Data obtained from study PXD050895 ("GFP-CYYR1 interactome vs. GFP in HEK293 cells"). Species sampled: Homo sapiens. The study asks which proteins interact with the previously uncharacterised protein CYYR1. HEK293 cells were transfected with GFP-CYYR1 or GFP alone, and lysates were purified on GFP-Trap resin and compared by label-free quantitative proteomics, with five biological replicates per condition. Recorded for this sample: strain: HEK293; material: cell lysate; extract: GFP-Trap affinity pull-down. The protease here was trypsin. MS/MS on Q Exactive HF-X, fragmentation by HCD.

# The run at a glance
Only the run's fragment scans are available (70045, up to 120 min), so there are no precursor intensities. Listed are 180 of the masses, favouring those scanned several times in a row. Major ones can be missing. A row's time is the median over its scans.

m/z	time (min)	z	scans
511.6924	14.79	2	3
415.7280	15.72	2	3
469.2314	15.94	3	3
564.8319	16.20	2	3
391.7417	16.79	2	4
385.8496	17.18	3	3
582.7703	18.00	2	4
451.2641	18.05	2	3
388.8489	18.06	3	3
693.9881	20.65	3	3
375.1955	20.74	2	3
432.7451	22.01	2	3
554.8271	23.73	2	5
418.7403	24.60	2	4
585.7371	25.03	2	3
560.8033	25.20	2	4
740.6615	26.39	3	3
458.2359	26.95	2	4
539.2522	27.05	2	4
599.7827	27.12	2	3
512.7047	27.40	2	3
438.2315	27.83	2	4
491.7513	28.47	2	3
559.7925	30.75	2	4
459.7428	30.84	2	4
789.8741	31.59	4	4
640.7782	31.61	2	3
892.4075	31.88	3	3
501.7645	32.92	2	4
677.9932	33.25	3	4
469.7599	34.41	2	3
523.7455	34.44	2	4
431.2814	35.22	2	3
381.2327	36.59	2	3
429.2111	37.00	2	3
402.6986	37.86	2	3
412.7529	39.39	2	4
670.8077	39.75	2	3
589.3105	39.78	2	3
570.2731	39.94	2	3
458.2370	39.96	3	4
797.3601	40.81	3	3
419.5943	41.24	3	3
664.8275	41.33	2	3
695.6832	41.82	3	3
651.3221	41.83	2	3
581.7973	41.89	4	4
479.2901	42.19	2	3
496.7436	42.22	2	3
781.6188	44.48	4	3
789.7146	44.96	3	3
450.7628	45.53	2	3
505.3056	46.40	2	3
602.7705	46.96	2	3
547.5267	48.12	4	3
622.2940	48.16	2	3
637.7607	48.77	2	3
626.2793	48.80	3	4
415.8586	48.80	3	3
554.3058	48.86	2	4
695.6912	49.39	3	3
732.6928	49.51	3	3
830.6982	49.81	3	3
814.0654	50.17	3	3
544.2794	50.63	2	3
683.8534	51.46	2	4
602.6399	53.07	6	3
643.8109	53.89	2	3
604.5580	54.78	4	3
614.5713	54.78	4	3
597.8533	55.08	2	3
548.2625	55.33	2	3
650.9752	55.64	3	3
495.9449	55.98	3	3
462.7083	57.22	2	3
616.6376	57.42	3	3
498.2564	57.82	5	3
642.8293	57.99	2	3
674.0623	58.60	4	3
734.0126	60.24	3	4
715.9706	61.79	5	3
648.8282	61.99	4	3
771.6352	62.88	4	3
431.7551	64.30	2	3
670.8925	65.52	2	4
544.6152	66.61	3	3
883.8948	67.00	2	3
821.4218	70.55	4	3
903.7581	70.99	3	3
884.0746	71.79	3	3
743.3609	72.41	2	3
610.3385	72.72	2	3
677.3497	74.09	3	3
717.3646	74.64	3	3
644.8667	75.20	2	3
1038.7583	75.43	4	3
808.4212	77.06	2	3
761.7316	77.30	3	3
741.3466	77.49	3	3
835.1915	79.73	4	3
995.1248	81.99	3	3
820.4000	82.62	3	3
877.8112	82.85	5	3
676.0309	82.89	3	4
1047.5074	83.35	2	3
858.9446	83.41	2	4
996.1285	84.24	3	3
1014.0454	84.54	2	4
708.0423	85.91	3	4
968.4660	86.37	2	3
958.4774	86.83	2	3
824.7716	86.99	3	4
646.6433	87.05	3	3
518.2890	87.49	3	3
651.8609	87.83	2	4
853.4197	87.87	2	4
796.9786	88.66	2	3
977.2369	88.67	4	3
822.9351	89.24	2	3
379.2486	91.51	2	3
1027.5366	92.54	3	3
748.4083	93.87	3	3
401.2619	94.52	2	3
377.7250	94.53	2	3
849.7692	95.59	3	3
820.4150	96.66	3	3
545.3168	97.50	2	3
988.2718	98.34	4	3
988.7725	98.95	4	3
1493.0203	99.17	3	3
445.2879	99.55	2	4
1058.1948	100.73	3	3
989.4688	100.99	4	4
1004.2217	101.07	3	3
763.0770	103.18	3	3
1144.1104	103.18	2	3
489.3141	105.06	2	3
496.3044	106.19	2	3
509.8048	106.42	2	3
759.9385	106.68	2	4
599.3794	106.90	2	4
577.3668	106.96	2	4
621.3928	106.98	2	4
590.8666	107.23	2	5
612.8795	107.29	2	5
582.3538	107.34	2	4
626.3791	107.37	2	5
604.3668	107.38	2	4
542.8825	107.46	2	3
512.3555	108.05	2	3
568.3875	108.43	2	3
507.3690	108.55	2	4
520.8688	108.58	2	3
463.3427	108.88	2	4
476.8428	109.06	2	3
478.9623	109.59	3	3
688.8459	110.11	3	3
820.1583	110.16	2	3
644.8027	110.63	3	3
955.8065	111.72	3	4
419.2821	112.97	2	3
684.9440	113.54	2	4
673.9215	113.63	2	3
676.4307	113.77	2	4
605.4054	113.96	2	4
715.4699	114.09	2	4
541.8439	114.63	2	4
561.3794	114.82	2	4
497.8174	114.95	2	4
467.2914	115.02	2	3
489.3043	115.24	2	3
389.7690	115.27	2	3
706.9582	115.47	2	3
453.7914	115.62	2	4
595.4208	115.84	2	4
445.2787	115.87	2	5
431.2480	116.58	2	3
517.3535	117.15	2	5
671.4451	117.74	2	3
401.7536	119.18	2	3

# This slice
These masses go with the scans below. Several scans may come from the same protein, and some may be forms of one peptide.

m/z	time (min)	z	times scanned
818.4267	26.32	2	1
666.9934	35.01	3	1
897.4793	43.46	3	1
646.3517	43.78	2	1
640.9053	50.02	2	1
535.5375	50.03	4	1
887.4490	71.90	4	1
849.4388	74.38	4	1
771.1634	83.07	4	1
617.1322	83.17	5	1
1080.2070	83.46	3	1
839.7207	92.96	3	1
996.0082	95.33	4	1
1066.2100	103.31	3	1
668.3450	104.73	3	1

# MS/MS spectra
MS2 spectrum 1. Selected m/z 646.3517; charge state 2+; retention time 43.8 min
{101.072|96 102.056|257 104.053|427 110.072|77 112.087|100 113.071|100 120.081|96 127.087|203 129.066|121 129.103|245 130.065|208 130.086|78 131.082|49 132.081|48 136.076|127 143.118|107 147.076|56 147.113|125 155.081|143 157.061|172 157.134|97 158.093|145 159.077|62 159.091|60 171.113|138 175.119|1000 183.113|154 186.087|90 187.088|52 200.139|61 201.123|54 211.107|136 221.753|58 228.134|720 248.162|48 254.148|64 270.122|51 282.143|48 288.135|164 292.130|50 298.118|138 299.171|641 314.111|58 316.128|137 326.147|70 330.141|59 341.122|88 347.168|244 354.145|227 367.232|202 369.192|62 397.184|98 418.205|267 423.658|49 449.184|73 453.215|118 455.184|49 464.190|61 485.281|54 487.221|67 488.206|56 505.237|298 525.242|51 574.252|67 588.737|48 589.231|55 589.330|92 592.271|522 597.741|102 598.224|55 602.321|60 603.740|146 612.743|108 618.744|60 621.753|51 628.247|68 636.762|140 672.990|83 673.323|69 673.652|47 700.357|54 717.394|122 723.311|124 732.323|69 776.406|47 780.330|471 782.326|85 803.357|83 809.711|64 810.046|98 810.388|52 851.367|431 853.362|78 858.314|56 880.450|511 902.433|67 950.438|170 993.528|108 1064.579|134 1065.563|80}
Assignment: LNAIYQNNLTK, probability 99%
From: Glutathione reductase, mitochondrial (GSR, P00390)
Marked peaks:
y1 +K	147.11
y2 +T	248.16
y5 +NNL	589.33
y6 +Q	717.39
y7 +Y	880.45
y8 +I	993.53
y9 +A	1064.58
b2 +LN	228.13
b3 +A	299.17
y1-H2O	129.10
y1-NH3	130.09
y6-NH3	700.36
b2-NH3	211.11
b3-NH3	282.14
a2	200.14
immonium Q	101.07
immonium Y	136.08

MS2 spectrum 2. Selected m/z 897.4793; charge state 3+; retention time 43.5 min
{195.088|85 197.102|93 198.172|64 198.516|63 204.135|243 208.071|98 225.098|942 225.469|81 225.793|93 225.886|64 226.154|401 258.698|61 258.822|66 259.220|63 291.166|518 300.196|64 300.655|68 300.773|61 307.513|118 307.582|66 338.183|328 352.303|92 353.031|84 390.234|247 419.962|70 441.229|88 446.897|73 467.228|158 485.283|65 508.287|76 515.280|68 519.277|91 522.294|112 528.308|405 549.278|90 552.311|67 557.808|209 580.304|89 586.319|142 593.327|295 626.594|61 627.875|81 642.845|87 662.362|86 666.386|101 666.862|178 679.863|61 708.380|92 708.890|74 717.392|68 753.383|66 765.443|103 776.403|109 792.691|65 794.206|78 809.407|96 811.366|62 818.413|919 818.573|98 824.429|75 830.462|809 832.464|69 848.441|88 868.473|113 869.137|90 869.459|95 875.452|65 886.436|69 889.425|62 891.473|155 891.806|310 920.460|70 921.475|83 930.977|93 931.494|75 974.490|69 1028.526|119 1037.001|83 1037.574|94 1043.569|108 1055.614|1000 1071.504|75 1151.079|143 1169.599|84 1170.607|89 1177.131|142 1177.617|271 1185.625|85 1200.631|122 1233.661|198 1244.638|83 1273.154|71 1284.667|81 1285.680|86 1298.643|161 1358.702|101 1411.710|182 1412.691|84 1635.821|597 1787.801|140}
Assignment: SHIEIIRGHAAFTSDPKPTIEVSGK, probability 99%
From: Glutathione reductase, mitochondrial (GSR, P00390)
Marked peaks:
y2 +GK	204.14
y3 +S	291.17
y4 +V	390.23
y5 +E	519.28
y8 +PTI	830.46
y10 +PK	1055.61
y10^2	528.31
y13 +TSD	1358.70
y13^2	679.86
y14^2 +F	753.38
y16^2 +AA	824.43
y18^2 +GH	921.48
y22^2	1177.13
y23^2 +I	1233.66
y24^3 +H	868.47
b2 +SH	225.10
b3 +I	338.18
b4 +E	467.23
b5 +I	580.30
b9	1043.57
b9^2	522.29
b10^2 +A	557.81
b11^2 +A	593.33
b12^2 +F	666.86
b13^2 +T	717.39
b15 +SD	1635.82
b15^2	818.41
b17^2 +PK	930.98
b22^2	1200.63
b7-NH3	832.46
b13-H2O^2	708.38
b15-H2O^2	809.41
a2	197.10
a5	552.31
precursor-H2O^3	891.47
precursor-NH3^3	891.81
int(GH)	195.09
int(PK)	226.15
int(PKPTIE)	666.39

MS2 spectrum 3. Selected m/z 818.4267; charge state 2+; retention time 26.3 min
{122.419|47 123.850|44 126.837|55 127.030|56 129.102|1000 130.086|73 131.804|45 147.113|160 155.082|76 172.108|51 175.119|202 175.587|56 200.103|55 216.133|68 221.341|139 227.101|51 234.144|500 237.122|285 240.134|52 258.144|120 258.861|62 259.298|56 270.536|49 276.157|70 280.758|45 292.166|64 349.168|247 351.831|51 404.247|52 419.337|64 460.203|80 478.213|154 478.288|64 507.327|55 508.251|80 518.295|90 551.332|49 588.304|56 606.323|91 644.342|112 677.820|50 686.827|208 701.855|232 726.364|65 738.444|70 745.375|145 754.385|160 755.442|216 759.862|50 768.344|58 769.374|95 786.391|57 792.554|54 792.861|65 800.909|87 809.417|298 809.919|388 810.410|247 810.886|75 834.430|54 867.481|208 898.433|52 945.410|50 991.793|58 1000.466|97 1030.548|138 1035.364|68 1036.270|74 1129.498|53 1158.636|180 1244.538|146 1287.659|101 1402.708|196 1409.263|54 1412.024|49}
Assignment: LAHRLFEYKEDSK, probability 99%
From: Glutathione reductase, mitochondrial (GSR, P00390)
Marked peaks:
y1 +K	147.11
y2 +S	234.14
y3 +D	349.17
y4 +E	478.21
y6 +YK	769.37
y11^2	726.36
b4	478.29
b6 +LF	738.44
b7 +E	867.48
b8 +Y	1030.55
b9 +K	1158.64
b10^2 +E	644.34
b11 +D	1402.71
b11^2	701.86
b12^2 +S	745.38
y1-H2O	129.10
y1-NH3	130.09
y2-H2O	216.13
y4-H2O	460.20
y5-H2O	588.30
precursor-H2O^2	809.42
precursor-NH3^2	809.92
int(KE-H2O)	240.13
int(KE)	258.14
int(YK)	292.17

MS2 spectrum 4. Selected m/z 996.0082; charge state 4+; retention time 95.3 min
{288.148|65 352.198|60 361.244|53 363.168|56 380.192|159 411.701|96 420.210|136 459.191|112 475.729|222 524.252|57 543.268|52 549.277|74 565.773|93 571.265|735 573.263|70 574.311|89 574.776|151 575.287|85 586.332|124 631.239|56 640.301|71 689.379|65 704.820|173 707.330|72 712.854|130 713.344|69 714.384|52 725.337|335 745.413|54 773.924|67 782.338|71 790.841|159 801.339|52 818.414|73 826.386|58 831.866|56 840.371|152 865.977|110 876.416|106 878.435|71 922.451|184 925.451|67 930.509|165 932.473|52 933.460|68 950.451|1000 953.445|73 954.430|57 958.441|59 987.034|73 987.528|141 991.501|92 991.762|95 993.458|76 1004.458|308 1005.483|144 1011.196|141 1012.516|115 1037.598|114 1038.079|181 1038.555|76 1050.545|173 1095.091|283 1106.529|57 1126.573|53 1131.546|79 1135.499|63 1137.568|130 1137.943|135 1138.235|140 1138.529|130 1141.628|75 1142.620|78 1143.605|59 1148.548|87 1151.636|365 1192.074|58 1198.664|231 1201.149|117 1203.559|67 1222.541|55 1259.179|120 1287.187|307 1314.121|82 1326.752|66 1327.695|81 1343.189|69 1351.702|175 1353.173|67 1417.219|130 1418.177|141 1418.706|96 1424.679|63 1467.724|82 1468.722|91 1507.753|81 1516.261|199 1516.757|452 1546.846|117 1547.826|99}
Assignment: MRGPEPGPQPTMEGDVLDTLEALGYKGPLLEEQALTK, probability 99%
From: Protein FAM98B (FAM98B, Q52LJ0)
Marked peaks:
y3 +LTK	361.24
y6 +EQA	689.38
y7 +E	818.41
y10 +PLL	1141.63
y11 +G	1198.66
y12 +K	1326.75
y13^2 +Y	745.41
y14 +G	1546.85
y14^2	773.92
y16^2 +AL	865.98
y17^2 +E	930.51
y18^2 +L	987.03
y20^2 +DT	1095.09
y21^2 +L	1151.64
y22^2 +V	1201.15
y24^2 +GD	1287.19
y25^2 +E	1351.70
y26^2 +M	1417.22
y28^2 +PT	1516.26
y28^3	1011.20
y32^3	1137.57
b2 +MR	288.15
b5 +GPE	571.27
b7 +PG	725.34
b7^2	363.17
b8^2 +P	411.70
b9 +Q	950.45
b9^2	475.73
b10^2 +P	524.25
b11 +T	1148.55
b11^2	574.78
b12^2 +M	640.30
b13^2 +E	704.82
b15^2 +GD	790.84
b16^2 +V	840.37
b18^2 +LD	954.43
y21-H2O^2	1142.62
y25-NH3^2	1343.19
y28-NH3^2	1507.75
b7-H2O	707.33
b11-NH3	1131.55
b11-H2O^2	565.77
b15-NH3^2	782.34
b16-NH3^2	831.87
b29-H2O^2	1516.76
a5	543.27
a9	922.45
precursor-H2O^4	991.50
precursor-NH3^4	991.76
int(PGPQ)	380.19
int(PTME)	459.19
int(PTMEGD)	631.24
y18^2 M+1	987.53

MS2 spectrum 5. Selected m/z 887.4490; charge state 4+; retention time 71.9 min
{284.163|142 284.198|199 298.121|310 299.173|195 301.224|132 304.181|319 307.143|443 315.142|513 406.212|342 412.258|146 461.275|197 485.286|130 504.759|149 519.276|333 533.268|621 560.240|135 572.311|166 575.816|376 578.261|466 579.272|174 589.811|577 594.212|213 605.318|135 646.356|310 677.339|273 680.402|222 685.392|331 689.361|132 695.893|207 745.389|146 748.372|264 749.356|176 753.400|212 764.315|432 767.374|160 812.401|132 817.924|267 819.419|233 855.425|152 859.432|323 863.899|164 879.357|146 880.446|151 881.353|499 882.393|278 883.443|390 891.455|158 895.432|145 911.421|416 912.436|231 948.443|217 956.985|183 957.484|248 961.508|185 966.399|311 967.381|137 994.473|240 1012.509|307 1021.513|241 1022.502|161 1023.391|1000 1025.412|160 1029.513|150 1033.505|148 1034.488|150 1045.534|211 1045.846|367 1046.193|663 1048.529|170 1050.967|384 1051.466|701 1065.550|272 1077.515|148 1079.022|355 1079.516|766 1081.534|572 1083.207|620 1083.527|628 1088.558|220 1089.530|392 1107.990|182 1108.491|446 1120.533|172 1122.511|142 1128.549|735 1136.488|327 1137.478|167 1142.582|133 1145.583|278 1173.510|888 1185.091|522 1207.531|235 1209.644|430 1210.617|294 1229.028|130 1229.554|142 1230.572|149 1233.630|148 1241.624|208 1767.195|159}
Assignment: LGIQTDDKGHIIVDEFQNTNVKGIYAVGDVCGK, probability 99%
From: Glutathione reductase, mitochondrial (GSR, P00390)
Marked peaks:
y3 +CGK	307.14
y4 +V	406.21
y6 +GD	578.26
y7 +V	677.34
y8 +A	748.37
y9 +Y	911.42
y11 +GI	1081.53
y12 +K	1209.64
y12^2	605.32
y16^2	819.42
y17^2 +Q	883.44
y18^2 +F	956.99
y19^2 +E	1021.51
y20^2 +D	1079.02
y21^2 +V	1128.55
y22^2 +I	1185.09
y23^2 +I	1241.62
y29^3	1045.85
y30^3 +Q	1088.56
b3 +LGI	284.20
b4 +Q	412.26
b10	1065.55
b10^2	533.27
b11^2 +I	589.81
b12^2 +I	646.36
b13^2 +V	695.89
b14^2 +D	753.40
b15^2 +E	817.92
b16^2 +F	891.46
b18^2 +QN	1012.51
b22^2	1233.63
b26^3	957.48
y6-H2O	560.24
int(GIQ)	299.17
y20^2 M+1	1079.52

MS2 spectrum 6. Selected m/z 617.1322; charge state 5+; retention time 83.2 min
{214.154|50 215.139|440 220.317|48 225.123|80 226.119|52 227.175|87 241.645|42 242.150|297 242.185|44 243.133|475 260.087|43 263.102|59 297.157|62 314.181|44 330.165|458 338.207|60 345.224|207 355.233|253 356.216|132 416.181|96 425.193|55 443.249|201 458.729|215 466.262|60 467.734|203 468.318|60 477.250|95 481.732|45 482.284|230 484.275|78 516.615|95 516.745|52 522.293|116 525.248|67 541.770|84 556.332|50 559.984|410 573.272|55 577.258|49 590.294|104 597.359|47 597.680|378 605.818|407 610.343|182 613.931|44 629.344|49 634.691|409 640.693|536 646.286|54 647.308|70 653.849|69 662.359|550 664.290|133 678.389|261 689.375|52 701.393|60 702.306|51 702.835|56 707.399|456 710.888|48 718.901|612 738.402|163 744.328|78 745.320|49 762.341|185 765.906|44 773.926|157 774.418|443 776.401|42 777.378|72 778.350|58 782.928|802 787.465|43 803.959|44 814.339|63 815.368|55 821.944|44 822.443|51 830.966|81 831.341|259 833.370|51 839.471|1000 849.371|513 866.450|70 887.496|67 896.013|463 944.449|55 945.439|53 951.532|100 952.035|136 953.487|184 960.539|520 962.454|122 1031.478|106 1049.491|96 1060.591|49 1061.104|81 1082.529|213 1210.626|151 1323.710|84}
Assignment: ANKEFGDSLSLEILQIIKESQQQHGLR, probability 99%
From: Signal recognition particle subunit SRP68 (SRP68, Q9UHB9)
Marked peaks:
y3 +GLR	345.22
y4 +H	482.28
y4^2	241.65
y5 +Q	610.34
y6 +Q	738.40
y7 +Q	866.45
y8 +S	953.49
y8^2	477.25
y9 +E	1082.53
y9^2	541.77
y10 +K	1210.63
y10^2	605.82
y11 +I	1323.71
y11^2	662.36
y12^2 +I	718.90
y13^2 +Q	782.93
y13^3	522.29
y14^2 +L	839.47
y14^3	559.98
y15^2 +I	896.01
y15^3	597.68
y16^2 +E	960.54
y16^3	640.69
y17^3 +L	678.39
y18^2 +S	1060.59
y18^3	707.40
b3 +ANK	314.18
b5 +EF	590.29
b6 +G	647.31
b7 +D	762.34
b8 +S	849.37
b8^2	425.19
b9 +L	962.45
b9^2	481.73
b10 +S	1049.49
b10^2	525.25
y11-NH3^2	653.85
y13-H2O^2	773.93
y13-NH3^2	774.42
y14-NH3^2	830.97
y15-NH3^2	887.50
y16-H2O^2	951.53
b3-NH3	297.16
b5-NH3	573.27
b7-H2O	744.33
b7-NH3	745.32
b8-H2O^2	416.18
b9-H2O	944.45
b9-NH3	945.44
b10-H2O	1031.48
int(LQ-CO)	214.15
int(LE-CO)	215.14
int(LE-H2O)	225.12
int(IL)	227.18
int(LQ)	242.15
int(IK)	242.19
int(LE)	243.13
int(GDS)	260.09
int(SLE)	330.17
int(LEI-H2O)	338.21
int(ILQ)	355.23
int(LEI)	356.22
int(LSLE)	443.25
int(ILQI)	468.32
int(EILQ)	484.28
y16-H2O^2 M+1	952.04

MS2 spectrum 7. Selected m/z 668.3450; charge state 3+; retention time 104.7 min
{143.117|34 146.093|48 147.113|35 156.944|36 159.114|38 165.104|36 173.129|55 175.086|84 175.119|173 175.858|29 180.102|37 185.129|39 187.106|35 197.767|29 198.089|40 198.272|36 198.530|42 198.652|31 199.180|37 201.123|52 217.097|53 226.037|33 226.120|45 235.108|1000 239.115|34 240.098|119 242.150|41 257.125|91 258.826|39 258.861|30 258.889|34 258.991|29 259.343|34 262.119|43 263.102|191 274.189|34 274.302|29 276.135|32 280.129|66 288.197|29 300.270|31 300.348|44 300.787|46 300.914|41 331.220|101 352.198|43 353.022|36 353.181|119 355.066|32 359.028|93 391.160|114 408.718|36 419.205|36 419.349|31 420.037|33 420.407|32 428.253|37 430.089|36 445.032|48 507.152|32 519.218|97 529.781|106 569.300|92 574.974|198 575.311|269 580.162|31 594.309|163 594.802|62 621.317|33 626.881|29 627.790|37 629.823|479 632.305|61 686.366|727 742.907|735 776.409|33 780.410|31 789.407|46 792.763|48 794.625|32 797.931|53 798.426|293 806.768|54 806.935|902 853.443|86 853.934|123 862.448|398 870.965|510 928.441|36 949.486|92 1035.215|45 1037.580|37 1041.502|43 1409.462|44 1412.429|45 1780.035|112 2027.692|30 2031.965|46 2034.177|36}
Assignment: DFQQLLAELEQEVERR, probability 99%
From: 2-oxoglutarate and iron-dependent oxygenase domain-containing protein 2 (OGFOD2, Q6N063)
Marked peaks:
y1 +R	175.12
y2 +R	331.22
y6^2	408.72
y8^2 +LE	529.78
y9^2 +E	594.31
y10^2 +A	629.82
y11^2 +L	686.37
y12^2 +L	742.91
y13^2 +Q	806.94
y14^2 +Q	870.97
b2 +DF	263.10
b3 +Q	391.16
b4 +Q	519.22
b5 +L	632.31
y10-NH3^2	621.32
y13-H2O^2	797.93
y14-NH3^2	862.45
b8-NH3	928.44
a2	235.11
int(LA)	185.13
int(QL)	242.15
int(QQ)	257.13
int(FQ)	276.14

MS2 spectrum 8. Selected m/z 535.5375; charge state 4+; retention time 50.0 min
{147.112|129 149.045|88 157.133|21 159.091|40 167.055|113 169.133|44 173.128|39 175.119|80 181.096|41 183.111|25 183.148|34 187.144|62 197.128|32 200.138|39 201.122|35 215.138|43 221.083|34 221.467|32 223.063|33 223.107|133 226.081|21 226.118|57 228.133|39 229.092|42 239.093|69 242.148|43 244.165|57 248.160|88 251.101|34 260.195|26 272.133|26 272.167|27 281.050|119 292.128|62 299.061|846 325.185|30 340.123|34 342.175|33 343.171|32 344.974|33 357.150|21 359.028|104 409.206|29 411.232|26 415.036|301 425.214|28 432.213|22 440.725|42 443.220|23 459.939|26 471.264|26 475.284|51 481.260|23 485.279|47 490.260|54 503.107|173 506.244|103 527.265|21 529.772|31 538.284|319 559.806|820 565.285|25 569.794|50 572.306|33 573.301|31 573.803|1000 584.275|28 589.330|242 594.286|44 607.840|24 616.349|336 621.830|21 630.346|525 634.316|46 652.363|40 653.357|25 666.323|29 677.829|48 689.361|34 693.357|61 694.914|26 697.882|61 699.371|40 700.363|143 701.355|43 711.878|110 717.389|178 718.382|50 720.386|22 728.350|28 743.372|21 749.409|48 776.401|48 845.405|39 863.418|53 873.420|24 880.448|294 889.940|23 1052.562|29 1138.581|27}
Against scan 1, this peptide measures about 847.43 Da heavier. Recurring here: scan 1's y1, y2, y5, y6 and y7.
Assignment: RDAYVSRLNAIYQNNLTK, probability 99%
From: Glutathione reductase, mitochondrial (GSR, P00390)
Marked peaks:
y1 +K	147.11
y2 +T	248.16
y4 +NL	475.28
y5 +N	589.33
y6 +Q	717.39
y7 +Y	880.45
y7^2	440.73
b2 +RD	272.13
b3 +A	343.17
b8^2	481.26
b9^2 +N	538.28
b10^2 +A	573.80
b11^2 +I	630.35
b12^2 +Y	711.88
b15^2 +QNN	889.94
y5-NH3	572.31
y6-H2O	699.37
y6-NH3	700.36
y7-NH3	863.42
y7-NH3^2	432.21
b9-NH3^2	529.77
b10-NH3^2	565.29
b11-NH3^2	621.83
int(NNL)	342.18
int(QNN)	357.15
int(SRLN)	471.26

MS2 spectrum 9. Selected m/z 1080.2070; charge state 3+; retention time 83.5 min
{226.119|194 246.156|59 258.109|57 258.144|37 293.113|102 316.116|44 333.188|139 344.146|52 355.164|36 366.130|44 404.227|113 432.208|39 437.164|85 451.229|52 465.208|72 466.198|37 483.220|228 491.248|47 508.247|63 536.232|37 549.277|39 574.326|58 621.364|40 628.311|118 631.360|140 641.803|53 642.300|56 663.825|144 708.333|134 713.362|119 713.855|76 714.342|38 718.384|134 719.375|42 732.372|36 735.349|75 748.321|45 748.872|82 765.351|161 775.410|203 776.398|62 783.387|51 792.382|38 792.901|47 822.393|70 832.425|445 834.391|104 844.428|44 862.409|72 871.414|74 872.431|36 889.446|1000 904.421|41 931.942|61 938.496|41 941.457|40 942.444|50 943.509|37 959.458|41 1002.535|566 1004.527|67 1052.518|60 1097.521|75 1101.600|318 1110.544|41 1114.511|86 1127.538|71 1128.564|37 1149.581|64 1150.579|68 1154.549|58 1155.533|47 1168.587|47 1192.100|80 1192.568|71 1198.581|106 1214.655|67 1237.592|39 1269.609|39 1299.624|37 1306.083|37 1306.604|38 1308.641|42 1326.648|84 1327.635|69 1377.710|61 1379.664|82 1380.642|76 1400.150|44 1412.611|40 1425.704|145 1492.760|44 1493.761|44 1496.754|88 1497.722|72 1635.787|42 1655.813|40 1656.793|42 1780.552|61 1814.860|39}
Assignment: QEPQPQGPPPAAGAVASYDYLVIGGGSGGLASAR, probability 99%
From: Glutathione reductase, mitochondrial (GSR, P00390)
Marked peaks:
y2 +AR	246.16
y3 +S	333.19
y4 +A	404.23
y6 +GL	574.33
y7 +G	631.36
y8 +S	718.38
y9 +G	775.41
y10 +G	832.43
y11 +G	889.45
y12 +I	1002.54
y13 +V	1101.60
y16 +DYL	1492.76
y17 +Y	1655.81
b2 +QE	258.11
b3 +P	355.16
b4 +Q	483.22
b6 +PQ	708.33
b7 +G	765.35
b8 +P	862.41
b9 +P	959.46
b11 +PA	1127.54
b12 +A	1198.58
b14 +GA	1326.65
b15 +V	1425.70
b16 +A	1496.75
y11-NH3	872.43
b4-H2O	465.21
b4-NH3	466.20
b7-NH3	748.32
b9-H2O	941.46
b9-NH3	942.44
b13-H2O	1237.59
b14-H2O	1308.64
int(PQ)	226.12
int(VAS)	258.14
int(SYD)	366.13
int(ASYD)	437.16
int(PQPQ)	451.23
int(DYLV)	491.25
y16 M+1	1493.76

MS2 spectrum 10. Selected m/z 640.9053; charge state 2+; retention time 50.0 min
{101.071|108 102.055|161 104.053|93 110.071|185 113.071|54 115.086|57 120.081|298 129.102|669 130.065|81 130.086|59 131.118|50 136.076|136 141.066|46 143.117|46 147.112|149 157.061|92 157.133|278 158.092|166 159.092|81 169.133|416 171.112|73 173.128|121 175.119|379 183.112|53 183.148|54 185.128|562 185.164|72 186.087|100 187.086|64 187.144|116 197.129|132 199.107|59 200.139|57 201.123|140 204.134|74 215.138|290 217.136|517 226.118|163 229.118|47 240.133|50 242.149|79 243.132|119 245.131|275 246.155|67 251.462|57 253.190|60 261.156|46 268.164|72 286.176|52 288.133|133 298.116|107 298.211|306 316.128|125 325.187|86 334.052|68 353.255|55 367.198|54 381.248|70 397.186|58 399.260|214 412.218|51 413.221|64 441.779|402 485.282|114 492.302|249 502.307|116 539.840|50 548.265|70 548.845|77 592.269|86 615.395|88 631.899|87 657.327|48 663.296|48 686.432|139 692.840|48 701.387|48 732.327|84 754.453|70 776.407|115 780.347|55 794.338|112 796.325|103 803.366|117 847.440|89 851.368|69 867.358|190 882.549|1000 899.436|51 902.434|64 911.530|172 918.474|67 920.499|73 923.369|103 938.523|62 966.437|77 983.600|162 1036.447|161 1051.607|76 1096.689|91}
Assignment: ALLTPVAIAAGRK, probability 99%
From: Glutathione reductase, mitochondrial (GSR, P00390)
Marked peaks:
y1 +K	147.11
y5	502.31
y6 +I	615.40
y7 +A	686.43
y9 +PV	882.55
y9^2	441.78
y10 +T	983.60
y10^2	492.30
y11 +L	1096.69
y11^2	548.85
b2 +AL	185.13
b3 +L	298.21
b4 +T	399.26
y1-H2O	129.10
y1-NH3	130.09
y5-NH3	485.28
y11-H2O^2	539.84
b4-H2O	381.25
a2	157.13
precursor-H2O^2	631.90
int(PVA)	268.16

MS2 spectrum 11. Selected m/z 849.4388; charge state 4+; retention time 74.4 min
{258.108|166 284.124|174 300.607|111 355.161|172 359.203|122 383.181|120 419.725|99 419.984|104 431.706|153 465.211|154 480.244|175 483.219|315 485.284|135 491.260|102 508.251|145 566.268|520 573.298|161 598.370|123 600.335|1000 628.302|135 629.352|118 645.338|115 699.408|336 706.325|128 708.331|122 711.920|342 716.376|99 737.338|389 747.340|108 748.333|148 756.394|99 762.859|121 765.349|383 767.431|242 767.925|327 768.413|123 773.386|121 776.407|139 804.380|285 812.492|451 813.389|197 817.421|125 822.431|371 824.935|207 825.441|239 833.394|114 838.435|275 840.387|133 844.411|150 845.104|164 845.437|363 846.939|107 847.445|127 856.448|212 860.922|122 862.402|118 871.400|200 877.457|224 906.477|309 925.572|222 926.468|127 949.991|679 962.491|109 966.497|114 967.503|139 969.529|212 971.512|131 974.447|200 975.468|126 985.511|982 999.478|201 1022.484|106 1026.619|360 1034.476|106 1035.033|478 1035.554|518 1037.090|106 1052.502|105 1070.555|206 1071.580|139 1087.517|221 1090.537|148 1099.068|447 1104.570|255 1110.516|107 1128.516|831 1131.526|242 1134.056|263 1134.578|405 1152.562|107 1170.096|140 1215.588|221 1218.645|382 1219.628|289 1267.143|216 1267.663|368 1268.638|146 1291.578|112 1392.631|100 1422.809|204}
Compared with scan 9, this peptide measures about 156.13 Da heavier. The peaks in common include that scan's b2, b3, b4, b6, b7 and b8.
Assignment: QEPQPQGPPPAAGAVASYDYLVIGGGSGGLASARR, probability 90%
From: Glutathione reductase, mitochondrial (GSR, P00390)
Marked peaks:
y14^2	629.35
y16^2 +YL	767.43
y17^2 +D	824.94
y18^2 +Y	906.48
y19^2 +S	949.99
y20^2 +A	985.51
y21^2 +V	1035.03
y22^2 +A	1070.56
y23^2 +G	1099.07
y24^2 +A	1134.58
y25^2 +A	1170.10
y26^2 +P	1218.65
y27^2 +P	1267.14
y27^3	845.10
y28^3 +P	877.46
y31^3 +PQG	971.51
y34^4 +EPQ	817.42
b2 +QE	258.11
b3 +P	355.16
b4 +Q	483.22
b6 +PQ	708.33
b7 +G	765.35
b8 +P	862.40
y23-NH3^2	1090.54
b4-H2O	465.21
b7-H2O	747.34
b7-NH3	748.33
b8-H2O	844.41
b11-NH3	1110.52
int(PPPAAG)	491.26
int(PQPQG)	508.25
y17^2 M+1	825.44
y27^3 M+1	845.44

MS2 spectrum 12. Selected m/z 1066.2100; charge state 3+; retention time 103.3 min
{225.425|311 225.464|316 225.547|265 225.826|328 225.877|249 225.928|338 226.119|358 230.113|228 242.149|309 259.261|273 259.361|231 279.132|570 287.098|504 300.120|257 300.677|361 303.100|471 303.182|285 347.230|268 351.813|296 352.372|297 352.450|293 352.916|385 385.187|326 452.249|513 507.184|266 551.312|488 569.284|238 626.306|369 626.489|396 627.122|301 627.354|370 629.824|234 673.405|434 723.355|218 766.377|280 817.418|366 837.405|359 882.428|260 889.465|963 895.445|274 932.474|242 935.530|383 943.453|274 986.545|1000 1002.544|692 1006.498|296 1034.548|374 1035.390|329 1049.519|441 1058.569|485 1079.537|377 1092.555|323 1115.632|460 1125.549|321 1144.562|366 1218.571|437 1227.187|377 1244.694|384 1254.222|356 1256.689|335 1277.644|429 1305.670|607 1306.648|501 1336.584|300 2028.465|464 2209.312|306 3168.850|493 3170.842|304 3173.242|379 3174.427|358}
Assignment: [Acetyl]-MEVKDANSALLSNYEVFQLLTDLKEQR, probability 60% / something else, probability 40%
From: DNA-directed RNA polymerase III subunit RPC9 (CRCP, O75575), if the peptide is right
Marked peaks:
y2 +QR	303.18
y5 +LKE	673.41
y7 +TD	889.47
y8 +L	1002.54
y9 +L	1115.63
b2 +[Acetyl]-ME	303.10

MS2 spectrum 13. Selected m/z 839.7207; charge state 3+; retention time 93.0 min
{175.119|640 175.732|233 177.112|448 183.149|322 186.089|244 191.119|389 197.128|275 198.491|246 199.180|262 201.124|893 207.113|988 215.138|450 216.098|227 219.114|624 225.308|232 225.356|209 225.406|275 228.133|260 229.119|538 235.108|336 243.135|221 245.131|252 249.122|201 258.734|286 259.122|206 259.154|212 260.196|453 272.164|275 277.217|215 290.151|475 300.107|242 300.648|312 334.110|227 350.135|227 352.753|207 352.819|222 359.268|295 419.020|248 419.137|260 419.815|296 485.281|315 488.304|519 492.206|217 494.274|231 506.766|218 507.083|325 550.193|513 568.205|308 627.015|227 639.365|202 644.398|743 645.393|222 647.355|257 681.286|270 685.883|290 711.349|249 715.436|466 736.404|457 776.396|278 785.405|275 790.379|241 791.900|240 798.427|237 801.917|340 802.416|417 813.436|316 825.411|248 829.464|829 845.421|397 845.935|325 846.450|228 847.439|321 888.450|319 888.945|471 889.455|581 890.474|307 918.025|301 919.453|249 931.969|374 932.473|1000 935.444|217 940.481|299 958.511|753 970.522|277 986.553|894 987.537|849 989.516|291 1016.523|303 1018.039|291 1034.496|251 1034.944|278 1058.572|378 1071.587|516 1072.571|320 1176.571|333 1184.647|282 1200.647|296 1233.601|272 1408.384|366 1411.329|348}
Assignment: SFDSMISTNCTEELENAGVEVLK via the M+1 peak, probability 95% / SFDSMISTN[Deamidated]CTEELENAGVEVLK, probability 5%
A deamidated peptide is hard to tell from a heavier isotope of the unmodified one.
From: Glutathione reductase, mitochondrial (GSR, P00390)
Marked peaks (first sequence):
y2 +LK	260.20
y3 +V	359.27
y4 +E	488.30
y6 +GV	644.40
y7 +A	715.44
y8 +N	829.46
y9 +E	958.51
y10 +L	1071.59
y11 +E	1200.65
b2 +SF	235.11
b3 +D	350.14
b5 +SM	568.21
b6 +I	681.29
b5-H2O	550.19
a2	207.11
int(AGV)	228.13

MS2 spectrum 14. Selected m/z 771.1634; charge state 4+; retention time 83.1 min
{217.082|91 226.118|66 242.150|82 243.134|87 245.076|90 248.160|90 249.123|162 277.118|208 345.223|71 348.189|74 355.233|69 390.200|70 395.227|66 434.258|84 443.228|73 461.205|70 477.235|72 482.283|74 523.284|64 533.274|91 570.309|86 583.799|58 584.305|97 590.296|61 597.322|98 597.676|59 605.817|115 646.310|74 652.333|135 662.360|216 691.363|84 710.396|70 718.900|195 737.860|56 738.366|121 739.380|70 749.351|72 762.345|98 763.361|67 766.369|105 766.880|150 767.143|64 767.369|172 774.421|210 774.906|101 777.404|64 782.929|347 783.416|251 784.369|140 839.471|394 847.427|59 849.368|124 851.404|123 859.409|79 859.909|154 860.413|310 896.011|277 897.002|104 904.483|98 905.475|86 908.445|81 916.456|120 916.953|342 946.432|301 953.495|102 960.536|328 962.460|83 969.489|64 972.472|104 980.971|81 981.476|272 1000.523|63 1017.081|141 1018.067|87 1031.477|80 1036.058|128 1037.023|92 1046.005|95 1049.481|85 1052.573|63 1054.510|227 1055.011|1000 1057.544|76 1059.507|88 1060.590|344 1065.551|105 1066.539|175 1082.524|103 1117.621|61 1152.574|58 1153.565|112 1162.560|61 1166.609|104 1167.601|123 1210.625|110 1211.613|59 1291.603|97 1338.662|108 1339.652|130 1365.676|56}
Same neutral mass as scan 6, in a different charge state and at about the same time. Shared peaks include that scan's y11^2, y12^2, y13^2, y14^2, y15^2, y15^3, y16^2 and y18^2.
Assignment: ANKEFGDSLSLEILQIIKESQQQHGLR, probability 99%
From: Signal recognition particle subunit SRP68 (SRP68, Q9UHB9)
Marked peaks:
y3 +GLR	345.22
y4 +H	482.28
y8	953.50
y9 +E	1082.52
y10 +K	1210.63
y10^2	605.82
y11^2 +I	662.36
y12^2 +I	718.90
y13^2 +Q	782.93
y14^2 +L	839.47
y15^2 +I	896.01
y15^3	597.68
y16^2 +E	960.54
y17^2 +L	1017.08
y18^2 +S	1060.59
b4	443.23
b5 +F	590.30
b7 +GD	762.35
b8 +S	849.37
b9 +L	962.46
b10 +S	1049.48
b11 +L	1162.56
b12 +E	1291.60
b12^2	646.31
b19^3	710.40
y13-NH3^2	774.42
b10-H2O	1031.48
int(ILQ)	355.23
Probable co-eluting peptide: SIFELWGHGQSPEELYSSLK (3+, m/z 769.71): b3 348.19, y4 434.26, b4 477.24, y5 597.32, y9 1065.55, y10 1152.57

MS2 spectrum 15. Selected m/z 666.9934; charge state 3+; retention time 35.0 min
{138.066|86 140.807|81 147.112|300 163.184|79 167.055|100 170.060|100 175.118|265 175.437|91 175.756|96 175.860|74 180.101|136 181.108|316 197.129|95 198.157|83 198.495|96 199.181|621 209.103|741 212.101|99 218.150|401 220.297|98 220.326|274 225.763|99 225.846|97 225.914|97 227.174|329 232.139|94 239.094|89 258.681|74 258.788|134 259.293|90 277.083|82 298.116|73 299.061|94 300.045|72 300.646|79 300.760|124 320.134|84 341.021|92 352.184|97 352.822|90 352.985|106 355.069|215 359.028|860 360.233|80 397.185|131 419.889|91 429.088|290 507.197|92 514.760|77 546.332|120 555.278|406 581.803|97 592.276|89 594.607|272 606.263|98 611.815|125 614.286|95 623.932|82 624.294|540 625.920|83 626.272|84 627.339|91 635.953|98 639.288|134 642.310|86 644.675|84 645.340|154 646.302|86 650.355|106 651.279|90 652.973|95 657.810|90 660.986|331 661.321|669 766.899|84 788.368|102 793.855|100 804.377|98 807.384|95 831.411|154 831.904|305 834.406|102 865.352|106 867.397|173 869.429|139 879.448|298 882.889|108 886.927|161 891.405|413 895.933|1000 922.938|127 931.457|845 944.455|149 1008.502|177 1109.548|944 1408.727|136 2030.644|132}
Assignment: HAEELERLCESNRVDAK, probability 90%
From: Signal recognition particle subunit SRP68 (SRP68, Q9UHB9)
Marked peaks:
y1 +K	147.11
y2 +A	218.15
y13^2	766.90
y14^2 +E	831.41
y15^2 +E	895.93
y16^2 +A	931.46
b2 +HA	209.10
b15^2	891.41
y15-H2O^2	886.93
y16-NH3^2	922.94
b3-H2O	320.13
b15-NH3^2	882.89
a2	181.11
precursor-H2O^3	660.99
precursor-NH3^3	661.32

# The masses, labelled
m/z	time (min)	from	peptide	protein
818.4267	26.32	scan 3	LAHRLFEYKEDSK	GSR
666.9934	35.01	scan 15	HAEELERLCESNRVDAK	SRP68
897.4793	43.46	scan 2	SHIEIIRGHAAFTSDPKPTIEVSGK	GSR
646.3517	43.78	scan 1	LNAIYQNNLTK	GSR
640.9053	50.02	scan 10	ALLTPVAIAAGRK	GSR
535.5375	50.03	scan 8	RDAYVSRLNAIYQNNLTK	GSR
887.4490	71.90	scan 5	LGIQTDDKGHIIVDEFQNTNVKGIYAVGDVCGK	GSR
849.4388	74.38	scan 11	QEPQPQGPPPAAGAVASYDYLVIGGGSGGLASARR	GSR
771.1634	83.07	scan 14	ANKEFGDSLSLEILQIIKESQQQHGLR	SRP68
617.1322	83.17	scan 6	ANKEFGDSLSLEILQIIKESQQQHGLR	SRP68
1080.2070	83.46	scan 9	QEPQPQGPPPAAGAVASYDYLVIGGGSGGLASAR	GSR
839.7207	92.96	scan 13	SFDSMISTNCTEELENAGVEVLK via the M+1 peak	GSR
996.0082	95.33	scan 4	MRGPEPGPQPTMEGDVLDTLEALGYKGPLLEEQALTK	FAM98B
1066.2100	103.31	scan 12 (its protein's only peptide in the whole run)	[Acetyl]-MEVKDANSALLSNYEVFQLLTDLKEQR (uncertain)	CRCP, if the peptide is right (rests on one peptide)
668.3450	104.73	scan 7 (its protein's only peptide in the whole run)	DFQQLLAELEQEVERR	OGFOD2 (rests on one peptide)

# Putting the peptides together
- Scans 1, 2, 3, 5, 8, 9, 10, 11 and 13: 9 peptides of Glutathione reductase, mitochondrial (GSR, P00390). These scans cover residues 48-82, 147-189, 269-291 and 347-405 of its 522 residues.
- Scans 6, 14 and 15: 2 peptides of Signal recognition particle subunit SRP68 (SRP68, Q9UHB9). These scans cover residues 50-76 and 165-181 of its 627 residues.